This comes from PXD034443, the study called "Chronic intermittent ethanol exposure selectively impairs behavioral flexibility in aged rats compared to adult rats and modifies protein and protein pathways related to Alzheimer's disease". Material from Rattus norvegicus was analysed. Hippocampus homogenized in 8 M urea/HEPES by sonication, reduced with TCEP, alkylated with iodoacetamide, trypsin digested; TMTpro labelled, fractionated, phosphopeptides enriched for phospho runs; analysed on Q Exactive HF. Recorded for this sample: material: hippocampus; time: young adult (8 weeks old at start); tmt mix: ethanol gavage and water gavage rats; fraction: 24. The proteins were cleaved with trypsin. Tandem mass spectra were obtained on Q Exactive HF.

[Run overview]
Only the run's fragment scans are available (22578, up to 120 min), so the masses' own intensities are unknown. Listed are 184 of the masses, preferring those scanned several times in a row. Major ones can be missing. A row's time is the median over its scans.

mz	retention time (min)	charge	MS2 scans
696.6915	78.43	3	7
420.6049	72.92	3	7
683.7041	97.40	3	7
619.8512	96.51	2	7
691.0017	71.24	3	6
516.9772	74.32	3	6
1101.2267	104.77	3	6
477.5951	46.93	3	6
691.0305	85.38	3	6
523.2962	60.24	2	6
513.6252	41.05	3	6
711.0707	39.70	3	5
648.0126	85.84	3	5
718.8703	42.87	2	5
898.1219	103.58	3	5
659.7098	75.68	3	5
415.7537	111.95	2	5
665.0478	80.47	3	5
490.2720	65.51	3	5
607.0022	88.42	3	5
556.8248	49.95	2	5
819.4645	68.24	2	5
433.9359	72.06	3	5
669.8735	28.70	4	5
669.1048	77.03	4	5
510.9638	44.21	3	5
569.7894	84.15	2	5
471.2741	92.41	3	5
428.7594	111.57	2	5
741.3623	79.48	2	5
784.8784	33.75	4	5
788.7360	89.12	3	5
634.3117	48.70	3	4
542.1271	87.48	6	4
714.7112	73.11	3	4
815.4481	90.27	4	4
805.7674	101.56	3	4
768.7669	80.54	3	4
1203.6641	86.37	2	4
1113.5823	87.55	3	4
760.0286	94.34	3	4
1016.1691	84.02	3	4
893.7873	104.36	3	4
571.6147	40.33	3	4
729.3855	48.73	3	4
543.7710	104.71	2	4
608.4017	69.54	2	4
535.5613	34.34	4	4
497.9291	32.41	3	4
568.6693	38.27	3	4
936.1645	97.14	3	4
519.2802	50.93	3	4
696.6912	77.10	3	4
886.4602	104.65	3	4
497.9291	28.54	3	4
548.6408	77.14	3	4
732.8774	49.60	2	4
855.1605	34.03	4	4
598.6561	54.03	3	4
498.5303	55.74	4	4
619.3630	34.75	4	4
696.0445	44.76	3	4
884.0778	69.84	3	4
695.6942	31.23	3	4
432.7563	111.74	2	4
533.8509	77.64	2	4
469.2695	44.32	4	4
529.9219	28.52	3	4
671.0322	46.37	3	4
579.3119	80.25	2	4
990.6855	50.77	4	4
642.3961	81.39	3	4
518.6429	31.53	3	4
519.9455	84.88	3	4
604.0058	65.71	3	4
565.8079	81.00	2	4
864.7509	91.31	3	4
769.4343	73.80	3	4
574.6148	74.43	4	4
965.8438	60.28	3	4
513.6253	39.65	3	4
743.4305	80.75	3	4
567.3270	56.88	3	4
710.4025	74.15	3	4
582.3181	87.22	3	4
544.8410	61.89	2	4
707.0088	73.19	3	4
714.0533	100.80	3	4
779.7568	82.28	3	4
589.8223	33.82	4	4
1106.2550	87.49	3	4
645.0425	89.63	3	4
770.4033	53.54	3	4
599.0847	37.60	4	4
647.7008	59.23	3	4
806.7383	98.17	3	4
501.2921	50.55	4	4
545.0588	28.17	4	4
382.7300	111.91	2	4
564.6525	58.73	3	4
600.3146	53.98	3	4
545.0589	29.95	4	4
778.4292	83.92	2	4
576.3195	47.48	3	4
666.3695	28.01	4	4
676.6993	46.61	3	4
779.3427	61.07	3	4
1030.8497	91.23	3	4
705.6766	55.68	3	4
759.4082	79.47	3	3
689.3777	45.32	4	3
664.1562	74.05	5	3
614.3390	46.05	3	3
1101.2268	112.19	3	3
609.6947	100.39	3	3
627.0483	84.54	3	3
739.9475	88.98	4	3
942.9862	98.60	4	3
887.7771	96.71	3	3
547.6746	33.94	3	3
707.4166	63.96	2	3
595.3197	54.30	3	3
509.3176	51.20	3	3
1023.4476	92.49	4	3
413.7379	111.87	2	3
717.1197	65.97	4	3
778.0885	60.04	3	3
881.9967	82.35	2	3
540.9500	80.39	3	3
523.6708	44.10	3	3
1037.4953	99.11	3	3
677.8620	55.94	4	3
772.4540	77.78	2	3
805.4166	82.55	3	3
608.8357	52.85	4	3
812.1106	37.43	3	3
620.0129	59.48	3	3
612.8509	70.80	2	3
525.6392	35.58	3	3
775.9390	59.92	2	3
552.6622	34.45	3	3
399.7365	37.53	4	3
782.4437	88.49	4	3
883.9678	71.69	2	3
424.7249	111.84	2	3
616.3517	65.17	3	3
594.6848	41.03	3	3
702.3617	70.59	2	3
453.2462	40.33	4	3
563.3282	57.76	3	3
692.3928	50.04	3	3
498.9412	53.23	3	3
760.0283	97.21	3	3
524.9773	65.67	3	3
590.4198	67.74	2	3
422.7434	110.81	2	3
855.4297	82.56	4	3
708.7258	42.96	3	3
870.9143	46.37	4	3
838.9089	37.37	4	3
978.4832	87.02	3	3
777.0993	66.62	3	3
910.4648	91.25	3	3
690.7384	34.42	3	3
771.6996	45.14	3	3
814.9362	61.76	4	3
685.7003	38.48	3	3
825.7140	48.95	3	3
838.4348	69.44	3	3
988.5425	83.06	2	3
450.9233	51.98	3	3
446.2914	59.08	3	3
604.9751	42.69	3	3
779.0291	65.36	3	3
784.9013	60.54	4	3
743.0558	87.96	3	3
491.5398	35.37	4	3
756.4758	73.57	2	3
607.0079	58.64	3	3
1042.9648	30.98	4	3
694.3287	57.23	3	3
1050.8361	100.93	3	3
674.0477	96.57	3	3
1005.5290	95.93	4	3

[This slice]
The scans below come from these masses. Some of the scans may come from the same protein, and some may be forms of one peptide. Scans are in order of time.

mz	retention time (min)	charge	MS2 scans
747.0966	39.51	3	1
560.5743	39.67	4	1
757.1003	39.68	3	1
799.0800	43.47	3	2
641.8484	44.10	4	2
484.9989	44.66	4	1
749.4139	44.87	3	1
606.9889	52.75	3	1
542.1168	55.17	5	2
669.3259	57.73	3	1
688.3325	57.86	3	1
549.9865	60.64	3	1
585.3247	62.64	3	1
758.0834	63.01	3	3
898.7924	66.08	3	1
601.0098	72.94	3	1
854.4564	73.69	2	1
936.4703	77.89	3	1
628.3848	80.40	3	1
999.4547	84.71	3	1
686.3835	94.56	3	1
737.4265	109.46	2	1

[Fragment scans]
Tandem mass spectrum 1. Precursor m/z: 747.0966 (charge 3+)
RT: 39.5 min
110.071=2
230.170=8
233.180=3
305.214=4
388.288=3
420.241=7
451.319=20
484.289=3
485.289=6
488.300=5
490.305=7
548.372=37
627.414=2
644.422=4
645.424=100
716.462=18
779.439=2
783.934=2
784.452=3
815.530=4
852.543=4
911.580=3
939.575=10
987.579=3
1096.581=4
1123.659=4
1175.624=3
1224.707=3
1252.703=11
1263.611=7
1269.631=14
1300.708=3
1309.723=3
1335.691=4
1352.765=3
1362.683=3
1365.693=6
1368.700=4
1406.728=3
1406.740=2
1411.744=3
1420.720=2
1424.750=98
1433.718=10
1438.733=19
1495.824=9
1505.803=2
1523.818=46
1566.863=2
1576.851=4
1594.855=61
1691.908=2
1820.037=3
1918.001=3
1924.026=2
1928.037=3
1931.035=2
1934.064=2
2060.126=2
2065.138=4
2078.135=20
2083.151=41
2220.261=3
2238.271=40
Candidates, best first:
#1 (+304.21)-DK(+304.21)SPSEGDVAPPK(+304.21), probability 99%
Matched peaks: tag ion 305.214, b1 420.241, y1 451.319, y7-H2O++ 485.289, y2 548.372, y3-H2O 627.414, y3 645.424, y4 716.462, y5 815.530, b2 852.543, a3 911.580, b3 939.575, y7 987.579, b5 1123.659, a6 1224.707, b6 1252.703, y10 1300.708, b7 1309.723, b8-H2O 1406.740, b8 1424.750, a9 1495.824, b9-H2O 1505.803, b9 1523.818, a10 1566.863, b10-H2O 1576.851, b10 1594.855, b11 1691.908, y12 1820.037

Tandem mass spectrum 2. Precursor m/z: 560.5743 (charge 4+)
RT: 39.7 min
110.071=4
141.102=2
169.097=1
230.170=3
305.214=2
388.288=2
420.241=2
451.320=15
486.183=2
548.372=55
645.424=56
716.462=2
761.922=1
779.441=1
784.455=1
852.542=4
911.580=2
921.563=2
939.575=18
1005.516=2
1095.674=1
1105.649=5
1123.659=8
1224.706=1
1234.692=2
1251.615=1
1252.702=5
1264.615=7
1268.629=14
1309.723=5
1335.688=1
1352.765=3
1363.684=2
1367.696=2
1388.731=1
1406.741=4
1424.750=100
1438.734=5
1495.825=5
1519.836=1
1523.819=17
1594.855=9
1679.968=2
Same neutral mass as scan 1, at another charge and at about the same time. The peaks in common include scan 1's b7, b8, b9, b10, y1, y2, y3 and y4.
Candidates, best first:
#1 (+304.21)-DK(+304.21)SPSEGDVAPPK(+304.21), probability 99%
Matched peaks: internal AP-CO 141.102, internal AP 169.097, tag ion 305.214, b1 420.241, y1 451.320, internal PSEGD 486.183, y2 548.372, y3 645.424, y4 716.462, b2 852.542, a3 911.580, b3-H2O 921.563, b3 939.575, b5-H2O 1105.649, b5 1123.659, a6 1224.706, b6-H2O 1234.692, b6 1252.702, b7 1309.723, b8-H2O 1406.741, b8 1424.750, a9 1495.825, b9 1523.819, b10 1594.855

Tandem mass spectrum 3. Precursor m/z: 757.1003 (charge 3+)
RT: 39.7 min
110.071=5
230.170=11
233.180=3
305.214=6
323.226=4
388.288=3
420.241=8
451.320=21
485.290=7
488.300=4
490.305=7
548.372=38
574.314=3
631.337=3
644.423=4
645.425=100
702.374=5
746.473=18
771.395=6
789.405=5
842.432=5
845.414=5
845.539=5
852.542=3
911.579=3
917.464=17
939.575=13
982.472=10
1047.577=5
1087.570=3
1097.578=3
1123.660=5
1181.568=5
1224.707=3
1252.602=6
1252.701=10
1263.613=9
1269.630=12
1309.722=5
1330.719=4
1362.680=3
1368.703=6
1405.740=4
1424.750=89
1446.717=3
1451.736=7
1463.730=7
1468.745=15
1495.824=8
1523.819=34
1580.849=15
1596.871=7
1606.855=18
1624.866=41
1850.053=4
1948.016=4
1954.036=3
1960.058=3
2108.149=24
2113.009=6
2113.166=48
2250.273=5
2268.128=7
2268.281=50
Candidates, best first:
#1 (+304.21)-DK(+304.21)SPSEGDVTPPK(+304.21), probability 99%
Matched peaks: tag ion 305.214, b1 420.241, y1 451.320, y2 548.372, y3 645.425, y4 746.473, y5 845.539, b2 852.542, a3 911.579, b3 939.575, b5 1123.660, a6 1224.707, b6 1252.701, b7 1309.722, y10 1330.719, b8 1424.750, a9 1495.824, b9 1523.819, a10 1596.871, b10-H2O 1606.855, b10 1624.866, y12 1850.053

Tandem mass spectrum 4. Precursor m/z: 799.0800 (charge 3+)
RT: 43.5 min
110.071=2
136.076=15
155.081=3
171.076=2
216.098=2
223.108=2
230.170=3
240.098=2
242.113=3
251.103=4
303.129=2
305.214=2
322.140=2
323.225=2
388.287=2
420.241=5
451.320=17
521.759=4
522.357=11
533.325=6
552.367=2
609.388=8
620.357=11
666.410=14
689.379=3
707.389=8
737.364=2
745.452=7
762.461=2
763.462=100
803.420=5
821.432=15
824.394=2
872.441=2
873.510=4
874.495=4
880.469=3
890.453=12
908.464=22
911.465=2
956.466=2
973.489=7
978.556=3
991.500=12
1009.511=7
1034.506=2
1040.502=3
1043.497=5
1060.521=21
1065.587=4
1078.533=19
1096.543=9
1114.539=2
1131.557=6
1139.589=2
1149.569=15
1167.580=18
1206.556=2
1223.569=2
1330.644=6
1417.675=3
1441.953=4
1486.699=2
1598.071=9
Candidates, best first:
#1 (+304.21)-DLSSNSTSAYSSQPGSAK(+304.21), probability 99%
Matched peaks: Y immonium 136.076, internal PG 155.081, internal SQ 216.098, internal YS-CO 223.108, internal PGS 242.113, internal YS 251.103, internal NST 303.129, tag ion 305.214, internal SAY 322.140, b1 420.241, y1 451.320, y2 522.357, b2 533.325, y3 609.388, b3 620.357, y4 666.410, b4-H2O 689.379, b4 707.389, y5-H2O 745.452, y5 763.462, b5-H2O 803.420, b5 821.432, y6-H2O 873.510, y6-NH3 874.495, a6 880.469, b6-H2O 890.453, b6 908.464, y7 978.556, b7-H2O 991.500, b7 1009.511, y8 1065.587, b8-H2O 1078.533, b8 1096.543, a9 1139.589, b9-H2O 1149.569, b9 1167.580, b10 1330.644, b11 1417.675, b12-H2O 1486.699

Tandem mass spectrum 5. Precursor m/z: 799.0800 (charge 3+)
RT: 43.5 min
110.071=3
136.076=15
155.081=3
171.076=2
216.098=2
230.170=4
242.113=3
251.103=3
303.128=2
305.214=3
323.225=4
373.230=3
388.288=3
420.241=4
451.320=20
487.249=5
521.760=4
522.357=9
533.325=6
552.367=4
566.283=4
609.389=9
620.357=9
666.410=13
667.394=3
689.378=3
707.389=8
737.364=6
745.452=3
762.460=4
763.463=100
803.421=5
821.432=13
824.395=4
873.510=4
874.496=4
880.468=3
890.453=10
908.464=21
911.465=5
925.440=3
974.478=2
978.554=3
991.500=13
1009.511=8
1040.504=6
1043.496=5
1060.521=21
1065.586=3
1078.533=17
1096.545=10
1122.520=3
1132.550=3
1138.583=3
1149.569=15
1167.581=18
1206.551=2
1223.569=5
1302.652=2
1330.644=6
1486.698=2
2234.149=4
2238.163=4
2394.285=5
Same precursor as scan 4 and at about the same time. The peaks in common include scan 4's b10, y1, y2, y3, y4, y5, y7 and y8.
Candidates, best first:
#1 (+304.21)-DLSSNSTSAYSSQPGSAK(+304.21), probability 99%
Matched peaks: Y immonium 136.076, internal PG 155.081, internal SQ 216.098, internal PGS 242.113, internal YS 251.103, internal NST 303.128, tag ion 305.214, y5-H2O++ 373.230, b1 420.241, y1 451.320, y2 522.357, b2 533.325, y3 609.389, b3 620.357, y4 666.410, b4-H2O 689.378, b4 707.389, y5-H2O 745.452, y5 763.463, b5-H2O 803.421, b5 821.432, y6-H2O 873.510, y6-NH3 874.496, a6 880.468, b6-H2O 890.453, b6 908.464, y7 978.554, b7-H2O 991.500, b7 1009.511, y8 1065.586, b8-H2O 1078.533, b8 1096.545, b9-H2O 1149.569, b9 1167.581, a10 1302.652, b10 1330.644, b12-H2O 1486.698

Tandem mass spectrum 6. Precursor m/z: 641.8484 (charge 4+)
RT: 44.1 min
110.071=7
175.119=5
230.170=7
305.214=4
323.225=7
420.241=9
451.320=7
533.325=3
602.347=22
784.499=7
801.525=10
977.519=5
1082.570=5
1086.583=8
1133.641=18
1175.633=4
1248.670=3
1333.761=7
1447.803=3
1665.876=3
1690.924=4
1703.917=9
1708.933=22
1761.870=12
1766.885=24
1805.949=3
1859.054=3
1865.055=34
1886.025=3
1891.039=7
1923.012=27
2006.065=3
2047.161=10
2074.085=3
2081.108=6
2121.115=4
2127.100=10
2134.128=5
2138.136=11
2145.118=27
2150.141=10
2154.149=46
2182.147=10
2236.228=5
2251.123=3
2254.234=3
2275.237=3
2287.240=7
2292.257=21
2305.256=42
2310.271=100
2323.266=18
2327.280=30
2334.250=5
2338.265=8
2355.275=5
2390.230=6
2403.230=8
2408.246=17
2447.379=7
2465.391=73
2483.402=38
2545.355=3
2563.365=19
Candidates, best first:
#1 (+304.21)-DIS(+79.97)PSK(+304.21)DNMSPPK(+304.21)R, probability 98%
Matched peaks: y1 175.119, tag ion 305.214, b1 420.241, b2 533.325, b3-H3PO4 602.347, y4-NH3 784.499, y4 801.525, y7 1133.641, y8 1248.670, b7-H3PO4 1333.761, b8-H3PO4 1447.803, b10-H3PO4 1665.876, y11 1865.055, y13-H3PO4 2047.161, y13 2145.118

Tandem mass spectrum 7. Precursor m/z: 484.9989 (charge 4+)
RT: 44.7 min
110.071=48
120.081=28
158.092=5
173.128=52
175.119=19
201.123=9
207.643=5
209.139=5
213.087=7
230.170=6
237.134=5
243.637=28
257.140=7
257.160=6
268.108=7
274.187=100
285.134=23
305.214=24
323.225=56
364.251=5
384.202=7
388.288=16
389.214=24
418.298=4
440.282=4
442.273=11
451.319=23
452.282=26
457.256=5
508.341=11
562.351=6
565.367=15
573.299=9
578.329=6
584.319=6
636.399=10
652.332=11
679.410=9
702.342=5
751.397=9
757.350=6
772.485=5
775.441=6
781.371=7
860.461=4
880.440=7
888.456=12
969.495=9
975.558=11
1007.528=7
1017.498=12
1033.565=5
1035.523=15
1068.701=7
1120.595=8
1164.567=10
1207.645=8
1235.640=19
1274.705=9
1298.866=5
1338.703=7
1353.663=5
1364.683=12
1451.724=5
Candidates, best first:
#1 (+304.21)-SLFHVSMEESPDVR, probability 99%
Matched peaks: H immonium 110.071, F immonium 120.081, y1-NH3 158.092, y1 175.119, y4++ 243.637, y2-NH3 257.160, y2 274.187, tag ion 305.214, a1 364.251, internal FHV 384.202, y3 389.214, y5 573.299, y6 702.342, b6 975.558, a8 1207.645, b8 1235.640, b9 1364.683, b10 1451.724

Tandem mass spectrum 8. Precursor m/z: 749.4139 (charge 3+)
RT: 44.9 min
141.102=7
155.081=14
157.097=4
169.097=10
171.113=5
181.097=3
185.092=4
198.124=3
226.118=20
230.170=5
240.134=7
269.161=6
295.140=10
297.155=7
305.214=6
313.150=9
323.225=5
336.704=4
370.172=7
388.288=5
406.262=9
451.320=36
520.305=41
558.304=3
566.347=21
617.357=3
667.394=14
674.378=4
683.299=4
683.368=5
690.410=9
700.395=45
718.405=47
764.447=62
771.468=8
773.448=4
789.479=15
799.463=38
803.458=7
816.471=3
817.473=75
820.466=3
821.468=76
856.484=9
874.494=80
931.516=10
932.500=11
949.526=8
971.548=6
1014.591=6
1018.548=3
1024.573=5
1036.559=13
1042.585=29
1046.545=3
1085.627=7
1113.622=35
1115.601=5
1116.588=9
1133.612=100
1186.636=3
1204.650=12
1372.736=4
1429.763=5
Candidates, best first:
#1 (+304.21)-TNPTVGPAAPSQGPTDK(+304.21), probability 99%
Matched peaks: internal PA-CO 141.102, internal GP 155.081, internal VG 157.097, internal PA 169.097, internal PS 185.092, internal GPA 226.118, internal PAA 240.134, internal NPT-H2O 295.140, internal GPAA 297.155, tag ion 305.214, internal NPT 313.150, internal PSQG 370.172, b1 406.262, y1 451.320, b2 520.305, y8-H2O++ 558.304, y2 566.347, b3 617.357, y3 667.394, a4 690.410, b4-H2O 700.395, b4 718.405, y4 764.447, a5 789.479, b5-H2O 799.463, y5-H2O 803.458, b5 817.473, y5 821.468, b6-H2O 856.484, b6 874.494, y6-H2O 931.516, y6-NH3 932.500, y6 949.526, b7 971.548, a8 1014.591, y7-H2O 1018.548, b8-H2O 1024.573, y7 1036.559, b8 1042.585, a9 1085.627, b9 1113.622, y8-H2O 1115.601, y8-NH3 1116.588, y8 1133.612, y9-H2O 1186.636, y9 1204.650, y11 1372.736, y12 1429.763

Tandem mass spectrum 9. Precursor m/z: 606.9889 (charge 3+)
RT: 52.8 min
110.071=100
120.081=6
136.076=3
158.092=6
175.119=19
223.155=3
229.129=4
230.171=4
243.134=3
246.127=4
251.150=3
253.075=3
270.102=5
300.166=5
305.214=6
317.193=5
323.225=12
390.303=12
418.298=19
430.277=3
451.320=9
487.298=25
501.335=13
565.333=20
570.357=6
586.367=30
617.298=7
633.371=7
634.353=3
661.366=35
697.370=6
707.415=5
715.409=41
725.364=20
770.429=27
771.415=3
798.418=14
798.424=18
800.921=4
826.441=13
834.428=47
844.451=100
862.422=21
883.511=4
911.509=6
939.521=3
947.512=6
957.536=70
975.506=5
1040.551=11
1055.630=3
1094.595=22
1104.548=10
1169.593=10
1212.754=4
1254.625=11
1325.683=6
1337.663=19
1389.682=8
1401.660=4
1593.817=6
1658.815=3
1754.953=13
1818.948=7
Candidates, best first:
#1 (+304.21)-IM(+15.99)C(+57.02)HLEEVGLAAR, probability 99%
Matched peaks: H immonium 110.071, y1-NH3 158.092, y1 175.119, internal HL-CO 223.155, y2-NH3 229.129, internal LE 243.134, internal HL 251.150, y3-NH3 300.166, tag ion 305.214, y3 317.193, a1 390.303, b1 418.298, y4 430.277, y5 487.298, b2-CH4SO 501.335, b2 565.333, y6 586.367, b7++ 617.298, b3-CH4SO 661.366, a3 697.370, y7 715.409, b3 725.364, b4-CH4SO 798.424, y8-H2O 826.441, a4 834.428, y8 844.451, b4 862.422, b5-CH4SO 911.509, y9-H2O 939.521, a5 947.512, y9 957.536, b5 975.506, b6-CH4SO 1040.551, y10 1094.595, b6 1104.548, b7-CH4SO 1169.593, y11 1254.625, b9-CH4SO 1325.683, y12-CH4SO 1337.663, b9 1389.682, y12 1401.660, precursor 1818.948

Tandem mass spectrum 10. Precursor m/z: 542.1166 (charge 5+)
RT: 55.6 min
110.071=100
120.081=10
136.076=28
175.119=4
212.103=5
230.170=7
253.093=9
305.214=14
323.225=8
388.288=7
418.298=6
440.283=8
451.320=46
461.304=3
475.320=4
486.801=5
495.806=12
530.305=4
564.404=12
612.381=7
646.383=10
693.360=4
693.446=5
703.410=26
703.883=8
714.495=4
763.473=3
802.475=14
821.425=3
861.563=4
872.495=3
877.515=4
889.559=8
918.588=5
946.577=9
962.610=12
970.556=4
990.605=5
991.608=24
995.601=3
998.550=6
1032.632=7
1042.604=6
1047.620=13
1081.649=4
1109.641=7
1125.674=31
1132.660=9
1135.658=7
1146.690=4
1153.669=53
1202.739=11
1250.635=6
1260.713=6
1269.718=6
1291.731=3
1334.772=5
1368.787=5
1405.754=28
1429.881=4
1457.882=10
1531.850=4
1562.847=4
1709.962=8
Candidates, best first: unknown

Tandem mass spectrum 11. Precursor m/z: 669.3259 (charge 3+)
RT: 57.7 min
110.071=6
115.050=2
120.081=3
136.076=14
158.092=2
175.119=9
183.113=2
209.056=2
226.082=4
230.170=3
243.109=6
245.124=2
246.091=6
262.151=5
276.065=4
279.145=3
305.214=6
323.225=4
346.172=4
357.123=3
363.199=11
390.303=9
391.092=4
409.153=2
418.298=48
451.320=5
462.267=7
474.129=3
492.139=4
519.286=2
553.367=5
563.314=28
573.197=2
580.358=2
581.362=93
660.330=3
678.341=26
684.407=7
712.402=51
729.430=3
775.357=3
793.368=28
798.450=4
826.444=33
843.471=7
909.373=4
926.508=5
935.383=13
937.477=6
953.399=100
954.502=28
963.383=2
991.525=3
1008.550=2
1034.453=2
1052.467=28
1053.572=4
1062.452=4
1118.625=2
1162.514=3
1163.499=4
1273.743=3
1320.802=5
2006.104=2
Candidates, best first:
#1 (+304.21)-IYMNQVC(+57.02)DDTVTSR, probability 99%
Matched peaks: Y immonium 136.076, y1-NH3 158.092, y1 175.119, internal NQ 243.109, y2-NH3 245.124, internal MN 246.091, y2 262.151, internal C(+57.02)D 276.065, tag ion 305.214, y3-NH3 346.172, y3 363.199, a1 390.303, internal C(+57.02)DD 391.092, internal YMN 409.153, b1 418.298, y4 462.267, internal C(+57.02)DDT 492.139, a2 553.367, y5 563.314, b2 581.362, y6-H2O 660.330, y6 678.341, a3 684.407, b3 712.402, y7-H2O 775.357, y7 793.368, a4 798.450, b4 826.444, a5 926.508, y8-H2O 935.383, b5-NH3 937.477, y8 953.399, b5 954.502, y9-H2O 1034.453, y9 1052.467, b6 1053.572, y10-H2O 1162.514, y10-NH3 1163.499

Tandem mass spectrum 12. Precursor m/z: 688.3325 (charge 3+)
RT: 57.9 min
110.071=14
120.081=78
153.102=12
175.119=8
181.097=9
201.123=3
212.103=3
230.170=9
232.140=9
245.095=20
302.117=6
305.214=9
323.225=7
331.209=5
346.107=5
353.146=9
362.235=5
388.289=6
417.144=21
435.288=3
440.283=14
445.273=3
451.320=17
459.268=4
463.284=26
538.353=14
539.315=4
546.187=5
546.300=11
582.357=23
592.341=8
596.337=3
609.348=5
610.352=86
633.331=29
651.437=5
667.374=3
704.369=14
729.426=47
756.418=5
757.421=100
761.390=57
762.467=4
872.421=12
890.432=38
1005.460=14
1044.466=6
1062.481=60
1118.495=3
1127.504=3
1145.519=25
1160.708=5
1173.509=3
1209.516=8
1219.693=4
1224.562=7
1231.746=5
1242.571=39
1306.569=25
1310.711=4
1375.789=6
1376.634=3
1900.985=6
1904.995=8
Candidates, best first:
#1 (+304.21)-GTFFPM(+15.99)GDEGASSQVGR, probability 99%
Matched peaks: F immonium 120.081, y1 175.119, y2 232.140, internal PM(+15.99) 245.095, internal PM(+15.99)G 302.117, tag ion 305.214, y3 331.209, b1 362.235, internal PM(+15.99)GD 417.144, a2 435.288, b2-H2O 445.273, y4 459.268, b2 463.284, internal PM(+15.99)GDE 546.187, y5 546.300, a3 582.357, b3-H2O 592.341, b3 610.352, y6 633.331, y7 704.369, a4 729.426, b4 757.421, y8 761.390, y9-H2O 872.421, y9 890.432, y10 1005.460, y11-H2O 1044.466, y11 1062.481, y12-CH4SO 1145.519, y12 1209.516, y13-CH4SO 1242.571, y13 1306.569

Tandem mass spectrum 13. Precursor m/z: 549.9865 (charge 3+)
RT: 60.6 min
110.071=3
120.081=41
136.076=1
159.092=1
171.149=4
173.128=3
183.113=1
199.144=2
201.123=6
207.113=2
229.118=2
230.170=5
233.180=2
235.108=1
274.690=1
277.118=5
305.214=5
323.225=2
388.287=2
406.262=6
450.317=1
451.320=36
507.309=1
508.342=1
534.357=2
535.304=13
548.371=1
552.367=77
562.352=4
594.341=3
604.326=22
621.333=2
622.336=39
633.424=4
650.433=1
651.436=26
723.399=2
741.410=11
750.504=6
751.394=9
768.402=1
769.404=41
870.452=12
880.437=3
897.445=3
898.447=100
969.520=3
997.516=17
Candidates, best first:
#1 (+304.21)-TESFEVVTK(+304.21), probability 99%
Matched peaks: F immonium 120.081, internal VV-CO 171.149, internal VT-CO 173.128, internal VT-H2O 183.113, internal VV 199.144, internal VT 201.123, internal SF-CO 207.113, internal EV 229.118, internal SF 235.108, internal FE 277.118, tag ion 305.214, b1 406.262, y1 451.320, a2 507.309, y2-H2O 534.357, b2 535.304, y2 552.367, a3 594.341, b3-H2O 604.326, b3 622.336, y3-H2O 633.424, y3 651.436, a4 741.410, y4 750.504, b4-H2O 751.394, b4 769.404, a5 870.452, b5-H2O 880.437, b5 898.447, a6 969.520, b6 997.516

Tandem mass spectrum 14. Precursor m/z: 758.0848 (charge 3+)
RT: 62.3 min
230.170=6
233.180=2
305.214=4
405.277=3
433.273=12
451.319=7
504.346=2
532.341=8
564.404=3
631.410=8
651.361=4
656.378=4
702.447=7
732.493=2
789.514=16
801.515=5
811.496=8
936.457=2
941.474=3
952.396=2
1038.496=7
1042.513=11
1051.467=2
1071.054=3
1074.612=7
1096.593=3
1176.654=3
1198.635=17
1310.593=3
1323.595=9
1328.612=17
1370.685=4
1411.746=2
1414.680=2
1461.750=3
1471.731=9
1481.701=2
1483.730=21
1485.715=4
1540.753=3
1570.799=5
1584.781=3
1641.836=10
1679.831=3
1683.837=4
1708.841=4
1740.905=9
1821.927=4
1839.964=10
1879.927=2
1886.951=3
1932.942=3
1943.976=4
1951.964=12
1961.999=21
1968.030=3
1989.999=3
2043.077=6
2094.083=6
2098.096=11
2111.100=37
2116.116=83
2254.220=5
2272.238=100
Candidates, best first: not identified

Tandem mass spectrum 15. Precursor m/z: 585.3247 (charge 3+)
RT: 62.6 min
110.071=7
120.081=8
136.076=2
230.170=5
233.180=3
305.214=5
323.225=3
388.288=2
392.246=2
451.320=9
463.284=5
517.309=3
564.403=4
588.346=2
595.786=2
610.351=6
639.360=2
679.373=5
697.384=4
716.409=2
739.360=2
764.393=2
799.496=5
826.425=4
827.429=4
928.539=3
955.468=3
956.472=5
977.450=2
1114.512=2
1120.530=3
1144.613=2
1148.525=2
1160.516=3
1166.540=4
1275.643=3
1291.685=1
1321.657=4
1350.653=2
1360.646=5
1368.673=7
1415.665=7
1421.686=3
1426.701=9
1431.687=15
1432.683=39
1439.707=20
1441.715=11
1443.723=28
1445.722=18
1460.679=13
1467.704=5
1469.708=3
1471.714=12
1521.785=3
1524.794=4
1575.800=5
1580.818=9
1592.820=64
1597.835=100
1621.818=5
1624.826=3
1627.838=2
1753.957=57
Candidates, best first:
#1 (+304.21)-SAFSEEVNIK(+304.21), carrying a sodium ion in place of a proton (+21.982 Da) at an undetermined site, probability 40%
Matched peaks: F immonium 120.081, tag ion 305.214, b1 392.246, y1 451.320, b2 463.284, y2 564.403, b3 610.351, b4-H2O 679.373, b4 697.384, b5 826.425, y5 928.539, b6 977.450, y7 1144.613, y8 1291.685, precursor 1753.957

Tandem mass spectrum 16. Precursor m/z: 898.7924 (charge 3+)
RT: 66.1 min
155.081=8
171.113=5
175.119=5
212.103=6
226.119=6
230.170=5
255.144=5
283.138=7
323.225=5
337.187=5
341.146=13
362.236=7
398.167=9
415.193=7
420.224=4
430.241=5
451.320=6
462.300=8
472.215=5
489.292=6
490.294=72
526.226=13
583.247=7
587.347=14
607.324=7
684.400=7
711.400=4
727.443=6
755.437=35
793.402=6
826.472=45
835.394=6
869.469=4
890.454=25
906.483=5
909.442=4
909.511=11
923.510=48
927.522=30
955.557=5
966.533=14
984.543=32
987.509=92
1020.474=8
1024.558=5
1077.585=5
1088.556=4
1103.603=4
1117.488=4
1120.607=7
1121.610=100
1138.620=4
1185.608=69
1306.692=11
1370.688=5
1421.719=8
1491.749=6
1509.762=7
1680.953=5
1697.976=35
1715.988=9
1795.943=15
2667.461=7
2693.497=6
Candidates, best first:
#1 (+304.21)-GQPPAATGPGADGQPTPPWITM(+15.99)AR, probability 99%
Matched peaks: internal GP 155.081, y1 175.119, internal GPG 212.103, internal QP 226.119, internal GQP 283.138, internal PPAA 337.187, internal PGAD 341.146, b1 362.236, internal DGQP 398.167, y4-CH4SO 430.241, a2 462.300, b2 490.294, internal PGADGQ 526.226, b3 587.347, y5 607.324, b4 684.400, a5 727.443, b5 755.437, y6 793.402, b6 826.472, y7 890.454, b7-H2O 909.511, y8-CH4SO 923.510, b7 927.522, b8-H2O 966.533, b8 984.543, y8 987.509, y9-CH4SO 1024.558, y9 1088.556, b10-H2O 1120.607, y10-CH4SO 1121.610, b10 1138.620, y10 1185.608, y12-CH4SO 1306.692, y12 1370.688, y13-CH4SO 1421.719, b14-H2O 1491.749, b14 1509.762

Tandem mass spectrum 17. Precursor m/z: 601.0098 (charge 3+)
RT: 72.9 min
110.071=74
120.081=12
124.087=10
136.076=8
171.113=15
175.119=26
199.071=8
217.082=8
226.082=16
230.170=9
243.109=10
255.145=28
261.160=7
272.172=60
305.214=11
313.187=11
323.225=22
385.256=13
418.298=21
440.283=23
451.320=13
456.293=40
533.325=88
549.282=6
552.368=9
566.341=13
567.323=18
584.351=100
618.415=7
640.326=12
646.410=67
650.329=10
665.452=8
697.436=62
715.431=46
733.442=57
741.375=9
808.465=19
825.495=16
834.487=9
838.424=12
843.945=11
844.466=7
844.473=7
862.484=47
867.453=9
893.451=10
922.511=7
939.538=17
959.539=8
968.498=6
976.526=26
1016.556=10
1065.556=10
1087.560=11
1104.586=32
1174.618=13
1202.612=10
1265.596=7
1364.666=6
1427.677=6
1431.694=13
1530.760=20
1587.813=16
Candidates, best first:
#1 (+304.21)-LDLSENQIQAIPR, probability 99%
Matched peaks: y1 175.119, internal SE-H2O 199.071, internal SE 217.082, internal NQ 243.109, y2-NH3 255.145, y2 272.172, tag ion 305.214, internal IQA 313.187, y3 385.256, b1 418.298, y4 456.293, b2 533.325, y5-NH3 567.323, y5 584.351, a3 618.415, b3 646.410, y6 697.436, b4-H2O 715.431, b4 733.442, y7-NH3 808.465, y7 825.495, a5 834.487, b5-H2O 844.473, b5 862.484, y8-NH3 922.511, y8 939.538, b6 976.526, b7-NH3 1087.560, b7 1104.586

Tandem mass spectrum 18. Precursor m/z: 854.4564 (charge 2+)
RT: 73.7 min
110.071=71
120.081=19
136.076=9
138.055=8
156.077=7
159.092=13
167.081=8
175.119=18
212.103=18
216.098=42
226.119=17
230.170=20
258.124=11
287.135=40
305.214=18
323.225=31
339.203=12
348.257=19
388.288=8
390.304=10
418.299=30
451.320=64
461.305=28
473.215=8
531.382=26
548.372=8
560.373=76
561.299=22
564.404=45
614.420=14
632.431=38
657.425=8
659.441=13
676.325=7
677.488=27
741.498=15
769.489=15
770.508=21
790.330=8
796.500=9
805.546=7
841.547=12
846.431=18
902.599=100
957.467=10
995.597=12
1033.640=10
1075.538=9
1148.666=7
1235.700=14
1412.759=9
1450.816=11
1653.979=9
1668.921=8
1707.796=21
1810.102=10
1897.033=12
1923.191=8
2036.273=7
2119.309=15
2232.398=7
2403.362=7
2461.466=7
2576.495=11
Candidates, best first:
#1 SQAWSDMPQIIK(+304.21), probability 99%
Matched peaks: W immonium 159.092, b2 216.098, b3 287.135, tag ion 305.214, internal PQI 339.203, y1 451.320, b4 473.215, y2 564.404, y3 677.488, y4 805.546, y5 902.599, y6 1033.640, y7 1148.666, y8 1235.700

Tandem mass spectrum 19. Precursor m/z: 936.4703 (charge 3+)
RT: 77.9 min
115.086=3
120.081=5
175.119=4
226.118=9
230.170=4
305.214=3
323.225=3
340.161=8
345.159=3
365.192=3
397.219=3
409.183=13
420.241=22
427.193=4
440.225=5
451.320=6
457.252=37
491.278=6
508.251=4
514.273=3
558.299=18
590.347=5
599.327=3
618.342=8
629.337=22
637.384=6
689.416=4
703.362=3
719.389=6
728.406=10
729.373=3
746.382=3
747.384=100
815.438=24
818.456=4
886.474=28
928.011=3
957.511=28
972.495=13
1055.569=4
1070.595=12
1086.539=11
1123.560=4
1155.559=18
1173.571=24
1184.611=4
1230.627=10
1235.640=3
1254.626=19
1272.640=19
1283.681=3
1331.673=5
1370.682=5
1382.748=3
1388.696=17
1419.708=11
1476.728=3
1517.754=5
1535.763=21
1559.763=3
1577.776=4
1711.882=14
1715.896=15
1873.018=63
Candidates, best first:
#1 (+304.21)-DPTEPQNSVFGTC(+57.02)LAASVATPGAGR, probability 99%
Matched peaks: F immonium 120.081, y1 175.119, internal PQ 226.118, tag ion 305.214, internal PQN 340.161, internal C(+57.02)LA 345.159, b1 420.241, internal PQNS 427.193, y5-NH3 440.225, y5 457.252, y6 558.299, a3 590.347, b3 618.342, y7 629.337, a4 719.389, y8 728.406, b4-H2O 729.373, b4 747.384, y9 815.438, y10 886.474, y11 957.511, b6 972.495, y12 1070.595, b7 1086.539, b8-H2O 1155.559, b8 1173.571, y13 1230.627, b9-H2O 1254.626, b9 1272.640, y14 1331.673, y15-H2O 1370.682, y15 1388.696, b10 1419.708, b11 1476.728, y16-H2O 1517.754, y16 1535.763, b12-H2O 1559.763, b12 1577.776

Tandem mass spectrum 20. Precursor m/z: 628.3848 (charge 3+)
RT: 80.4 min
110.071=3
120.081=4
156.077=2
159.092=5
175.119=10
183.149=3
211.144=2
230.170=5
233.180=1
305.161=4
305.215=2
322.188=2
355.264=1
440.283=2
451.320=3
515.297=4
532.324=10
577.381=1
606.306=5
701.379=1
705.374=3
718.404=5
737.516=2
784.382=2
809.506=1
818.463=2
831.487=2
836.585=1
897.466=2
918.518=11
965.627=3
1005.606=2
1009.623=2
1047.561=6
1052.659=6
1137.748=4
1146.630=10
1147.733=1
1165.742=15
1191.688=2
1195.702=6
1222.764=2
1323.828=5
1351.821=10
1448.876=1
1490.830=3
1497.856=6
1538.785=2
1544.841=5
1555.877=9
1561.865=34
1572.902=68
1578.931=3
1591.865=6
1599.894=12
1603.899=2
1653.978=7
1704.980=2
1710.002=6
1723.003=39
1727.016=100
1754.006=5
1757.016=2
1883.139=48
Candidates, best first:
#1 (+304.21)-K(+304.21)VESLWPIFR, probability 99%
Matched peaks: F immonium 120.081, W immonium 159.092, y1 175.119, y2-NH3 305.161, tag ion 305.215, y2 322.188, y4-NH3 515.297, y4 532.324, y5-NH3 701.379, y5 718.404, b1 737.516, y6 831.487, b2 836.585, y7 918.518, b3 965.627, y8 1047.561, b4 1052.659, a5 1137.748, y9 1146.630, b5-H2O 1147.733, b5 1165.742, a6 1323.828, b6 1351.821, b7 1448.876, precursor 1883.139

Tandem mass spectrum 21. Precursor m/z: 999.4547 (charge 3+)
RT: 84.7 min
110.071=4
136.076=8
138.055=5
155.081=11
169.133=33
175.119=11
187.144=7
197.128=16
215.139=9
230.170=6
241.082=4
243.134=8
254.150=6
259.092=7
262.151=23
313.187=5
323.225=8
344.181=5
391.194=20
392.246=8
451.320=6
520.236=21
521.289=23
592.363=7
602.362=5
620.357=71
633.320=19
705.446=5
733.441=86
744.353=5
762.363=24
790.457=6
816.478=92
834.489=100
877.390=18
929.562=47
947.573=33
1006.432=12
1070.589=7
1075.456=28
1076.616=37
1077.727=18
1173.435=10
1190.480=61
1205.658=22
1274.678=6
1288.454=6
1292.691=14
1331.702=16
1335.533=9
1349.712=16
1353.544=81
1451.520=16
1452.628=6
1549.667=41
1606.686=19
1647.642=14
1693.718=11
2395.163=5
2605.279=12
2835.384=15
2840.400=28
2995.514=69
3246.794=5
Candidates, best first:
#1 (+304.21)-SEVITIEESGPVYDS(+79.97)EDELEESR, probability 99%
Matched peaks: Y immonium 136.076, internal GP 155.081, internal PV-CO 169.133, y1 175.119, internal IT-CO 187.144, internal PV 197.128, internal IT 215.139, internal EE-H2O 241.082, internal IE 243.134, internal GPV 254.150, internal EE 259.092, y2 262.151, internal TIE 344.181, y3 391.194, b1 392.246, y4 520.236, b2 521.289, a3 592.363, b3 620.357, y5 633.320, a4 705.446, b4 733.441, y6-H2O 744.353, y6 762.363, b5-H2O 816.478, b5 834.489, y7 877.390, b6-H2O 929.562, b6 947.573, y8 1006.432, y9-H3PO4 1075.456, b7 1076.616, y9 1173.435, y10-H3PO4 1190.480, b8 1205.658, b9-H2O 1274.678, y10 1288.454, b9 1292.691, b10-H2O 1331.702, b10 1349.712, y11-H3PO4 1353.544, y11 1451.520, y13-H3PO4 1549.667, y14-H3PO4 1606.686, y13 1647.642, y15-H3PO4 1693.718

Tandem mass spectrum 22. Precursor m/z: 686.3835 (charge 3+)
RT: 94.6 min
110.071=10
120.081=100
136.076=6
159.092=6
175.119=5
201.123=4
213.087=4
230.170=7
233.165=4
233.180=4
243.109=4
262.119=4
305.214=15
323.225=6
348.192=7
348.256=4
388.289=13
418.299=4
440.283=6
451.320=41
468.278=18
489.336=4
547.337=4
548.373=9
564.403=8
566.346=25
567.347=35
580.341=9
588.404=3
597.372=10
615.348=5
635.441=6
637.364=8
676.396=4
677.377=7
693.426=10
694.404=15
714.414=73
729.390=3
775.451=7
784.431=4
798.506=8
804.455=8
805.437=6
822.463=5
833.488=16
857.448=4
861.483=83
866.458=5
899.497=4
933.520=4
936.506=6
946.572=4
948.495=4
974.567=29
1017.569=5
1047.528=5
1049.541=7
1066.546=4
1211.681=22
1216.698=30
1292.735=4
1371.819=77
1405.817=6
Candidates, best first:
#1 (+304.21)-YVFFIFNQQDK(+304.21), probability 99%
Matched peaks: F immonium 120.081, Y immonium 136.076, internal NQ 243.109, internal FN 262.119, tag ion 305.214, a1 440.283, y1 451.320, b1 468.278, y2 566.346, b2 567.347, y3-H2O 676.396, y3-NH3 677.377, y3 694.404, b3 714.414, y4-H2O 804.455, y4-NH3 805.437, y4 822.463, a4 833.488, b4 861.483, y5 936.506, a5 946.572, b5 974.567, y6-NH3 1066.546

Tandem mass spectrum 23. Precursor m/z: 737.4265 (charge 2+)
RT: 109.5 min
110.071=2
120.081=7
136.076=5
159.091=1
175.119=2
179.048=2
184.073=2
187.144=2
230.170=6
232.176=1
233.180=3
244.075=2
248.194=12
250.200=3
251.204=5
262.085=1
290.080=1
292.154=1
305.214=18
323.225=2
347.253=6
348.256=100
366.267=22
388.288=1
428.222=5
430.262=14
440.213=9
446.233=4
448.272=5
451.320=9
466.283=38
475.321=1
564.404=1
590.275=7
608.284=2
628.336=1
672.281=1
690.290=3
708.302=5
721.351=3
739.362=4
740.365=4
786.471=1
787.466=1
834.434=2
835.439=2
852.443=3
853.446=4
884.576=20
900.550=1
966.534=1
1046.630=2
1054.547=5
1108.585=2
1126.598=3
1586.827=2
Candidates, best first: none found

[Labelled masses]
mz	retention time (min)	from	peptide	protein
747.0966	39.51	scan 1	(+304.21)-DK(+304.21)SPSEGDVAPPK(+304.21)	Cracdl
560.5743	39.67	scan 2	(+304.21)-DK(+304.21)SPSEGDVAPPK(+304.21)	Cracdl
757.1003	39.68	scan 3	(+304.21)-DK(+304.21)SPSEGDVTPPK(+304.21)	Cracdl
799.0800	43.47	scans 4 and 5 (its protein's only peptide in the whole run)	(+304.21)-DLSSNSTSAYSSQPGSAK(+304.21)	Unkl (rests on one peptide)
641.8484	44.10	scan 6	(+304.21)-DIS(+79.97)PSK(+304.21)DNMSPPK(+304.21)R	Cracdl
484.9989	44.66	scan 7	(+304.21)-SLFHVSMEESPDVR	Cracdl
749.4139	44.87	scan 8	(+304.21)-TNPTVGPAAPSQGPTDK(+304.21)	Srgap1
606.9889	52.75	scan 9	(+304.21)-IM(+15.99)C(+57.02)HLEEVGLAAR	Hdac6
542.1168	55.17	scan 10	unassigned	-
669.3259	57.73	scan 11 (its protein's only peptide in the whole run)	(+304.21)-IYMNQVC(+57.02)DDTVTSR	Armcx3 (rests on one peptide)
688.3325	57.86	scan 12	(+304.21)-GTFFPM(+15.99)GDEGASSQVGR	Hdac6
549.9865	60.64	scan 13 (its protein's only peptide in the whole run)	(+304.21)-TESFEVVTK(+304.21)	Cldnd1 (rests on one peptide)
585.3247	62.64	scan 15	(+304.21)-SAFSEEVNIK(+304.21) plus a sodium ion in place of a proton (+21.982 Da), site not determined (only a guess)	Flot2, if the peptide is right
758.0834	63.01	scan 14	unassigned	-
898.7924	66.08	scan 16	(+304.21)-GQPPAATGPGADGQPTPPWITM(+15.99)AR	Cracdl
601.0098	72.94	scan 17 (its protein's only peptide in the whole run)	(+304.21)-LDLSENQIQAIPR	Slit2 (rests on one peptide)
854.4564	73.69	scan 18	SQAWSDMPQIIK(+304.21)	Cracdl
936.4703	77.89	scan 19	(+304.21)-DPTEPQNSVFGTC(+57.02)LAASVATPGAGR	Plxnb2
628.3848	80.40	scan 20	(+304.21)-K(+304.21)VESLWPIFR	Bud31
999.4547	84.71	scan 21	(+304.21)-SEVITIEESGPVYDS(+79.97)EDELEESR	Cracdl
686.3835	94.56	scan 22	(+304.21)-YVFFIFNQQDK(+304.21)	Plxnb2
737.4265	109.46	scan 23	unassigned	-

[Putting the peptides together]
- Scans 1, 2, 3, 6, 7, 16, 18 and 21: 7 peptides of CRACD like (Cracdl, A0A8I6AQQ3). These scans cover residues 88-110, 299-312, 490-503, 511-523, 574-586, 1005-1028 and 1149-1160 of its 1160 residues.
- Scans 9 and 12: 2 peptides of Protein deacetylase HDAC6 (Hdac6, A0A8I6GM68). These scans cover residues 540-552 and 707-723 of its 1183 residues.
- Scans 19 and 22: 2 peptides of Plexin-B2 (Plxnb2, A6K7K6). These scans cover residues 227-237 and 268-292 of its 1841 residues.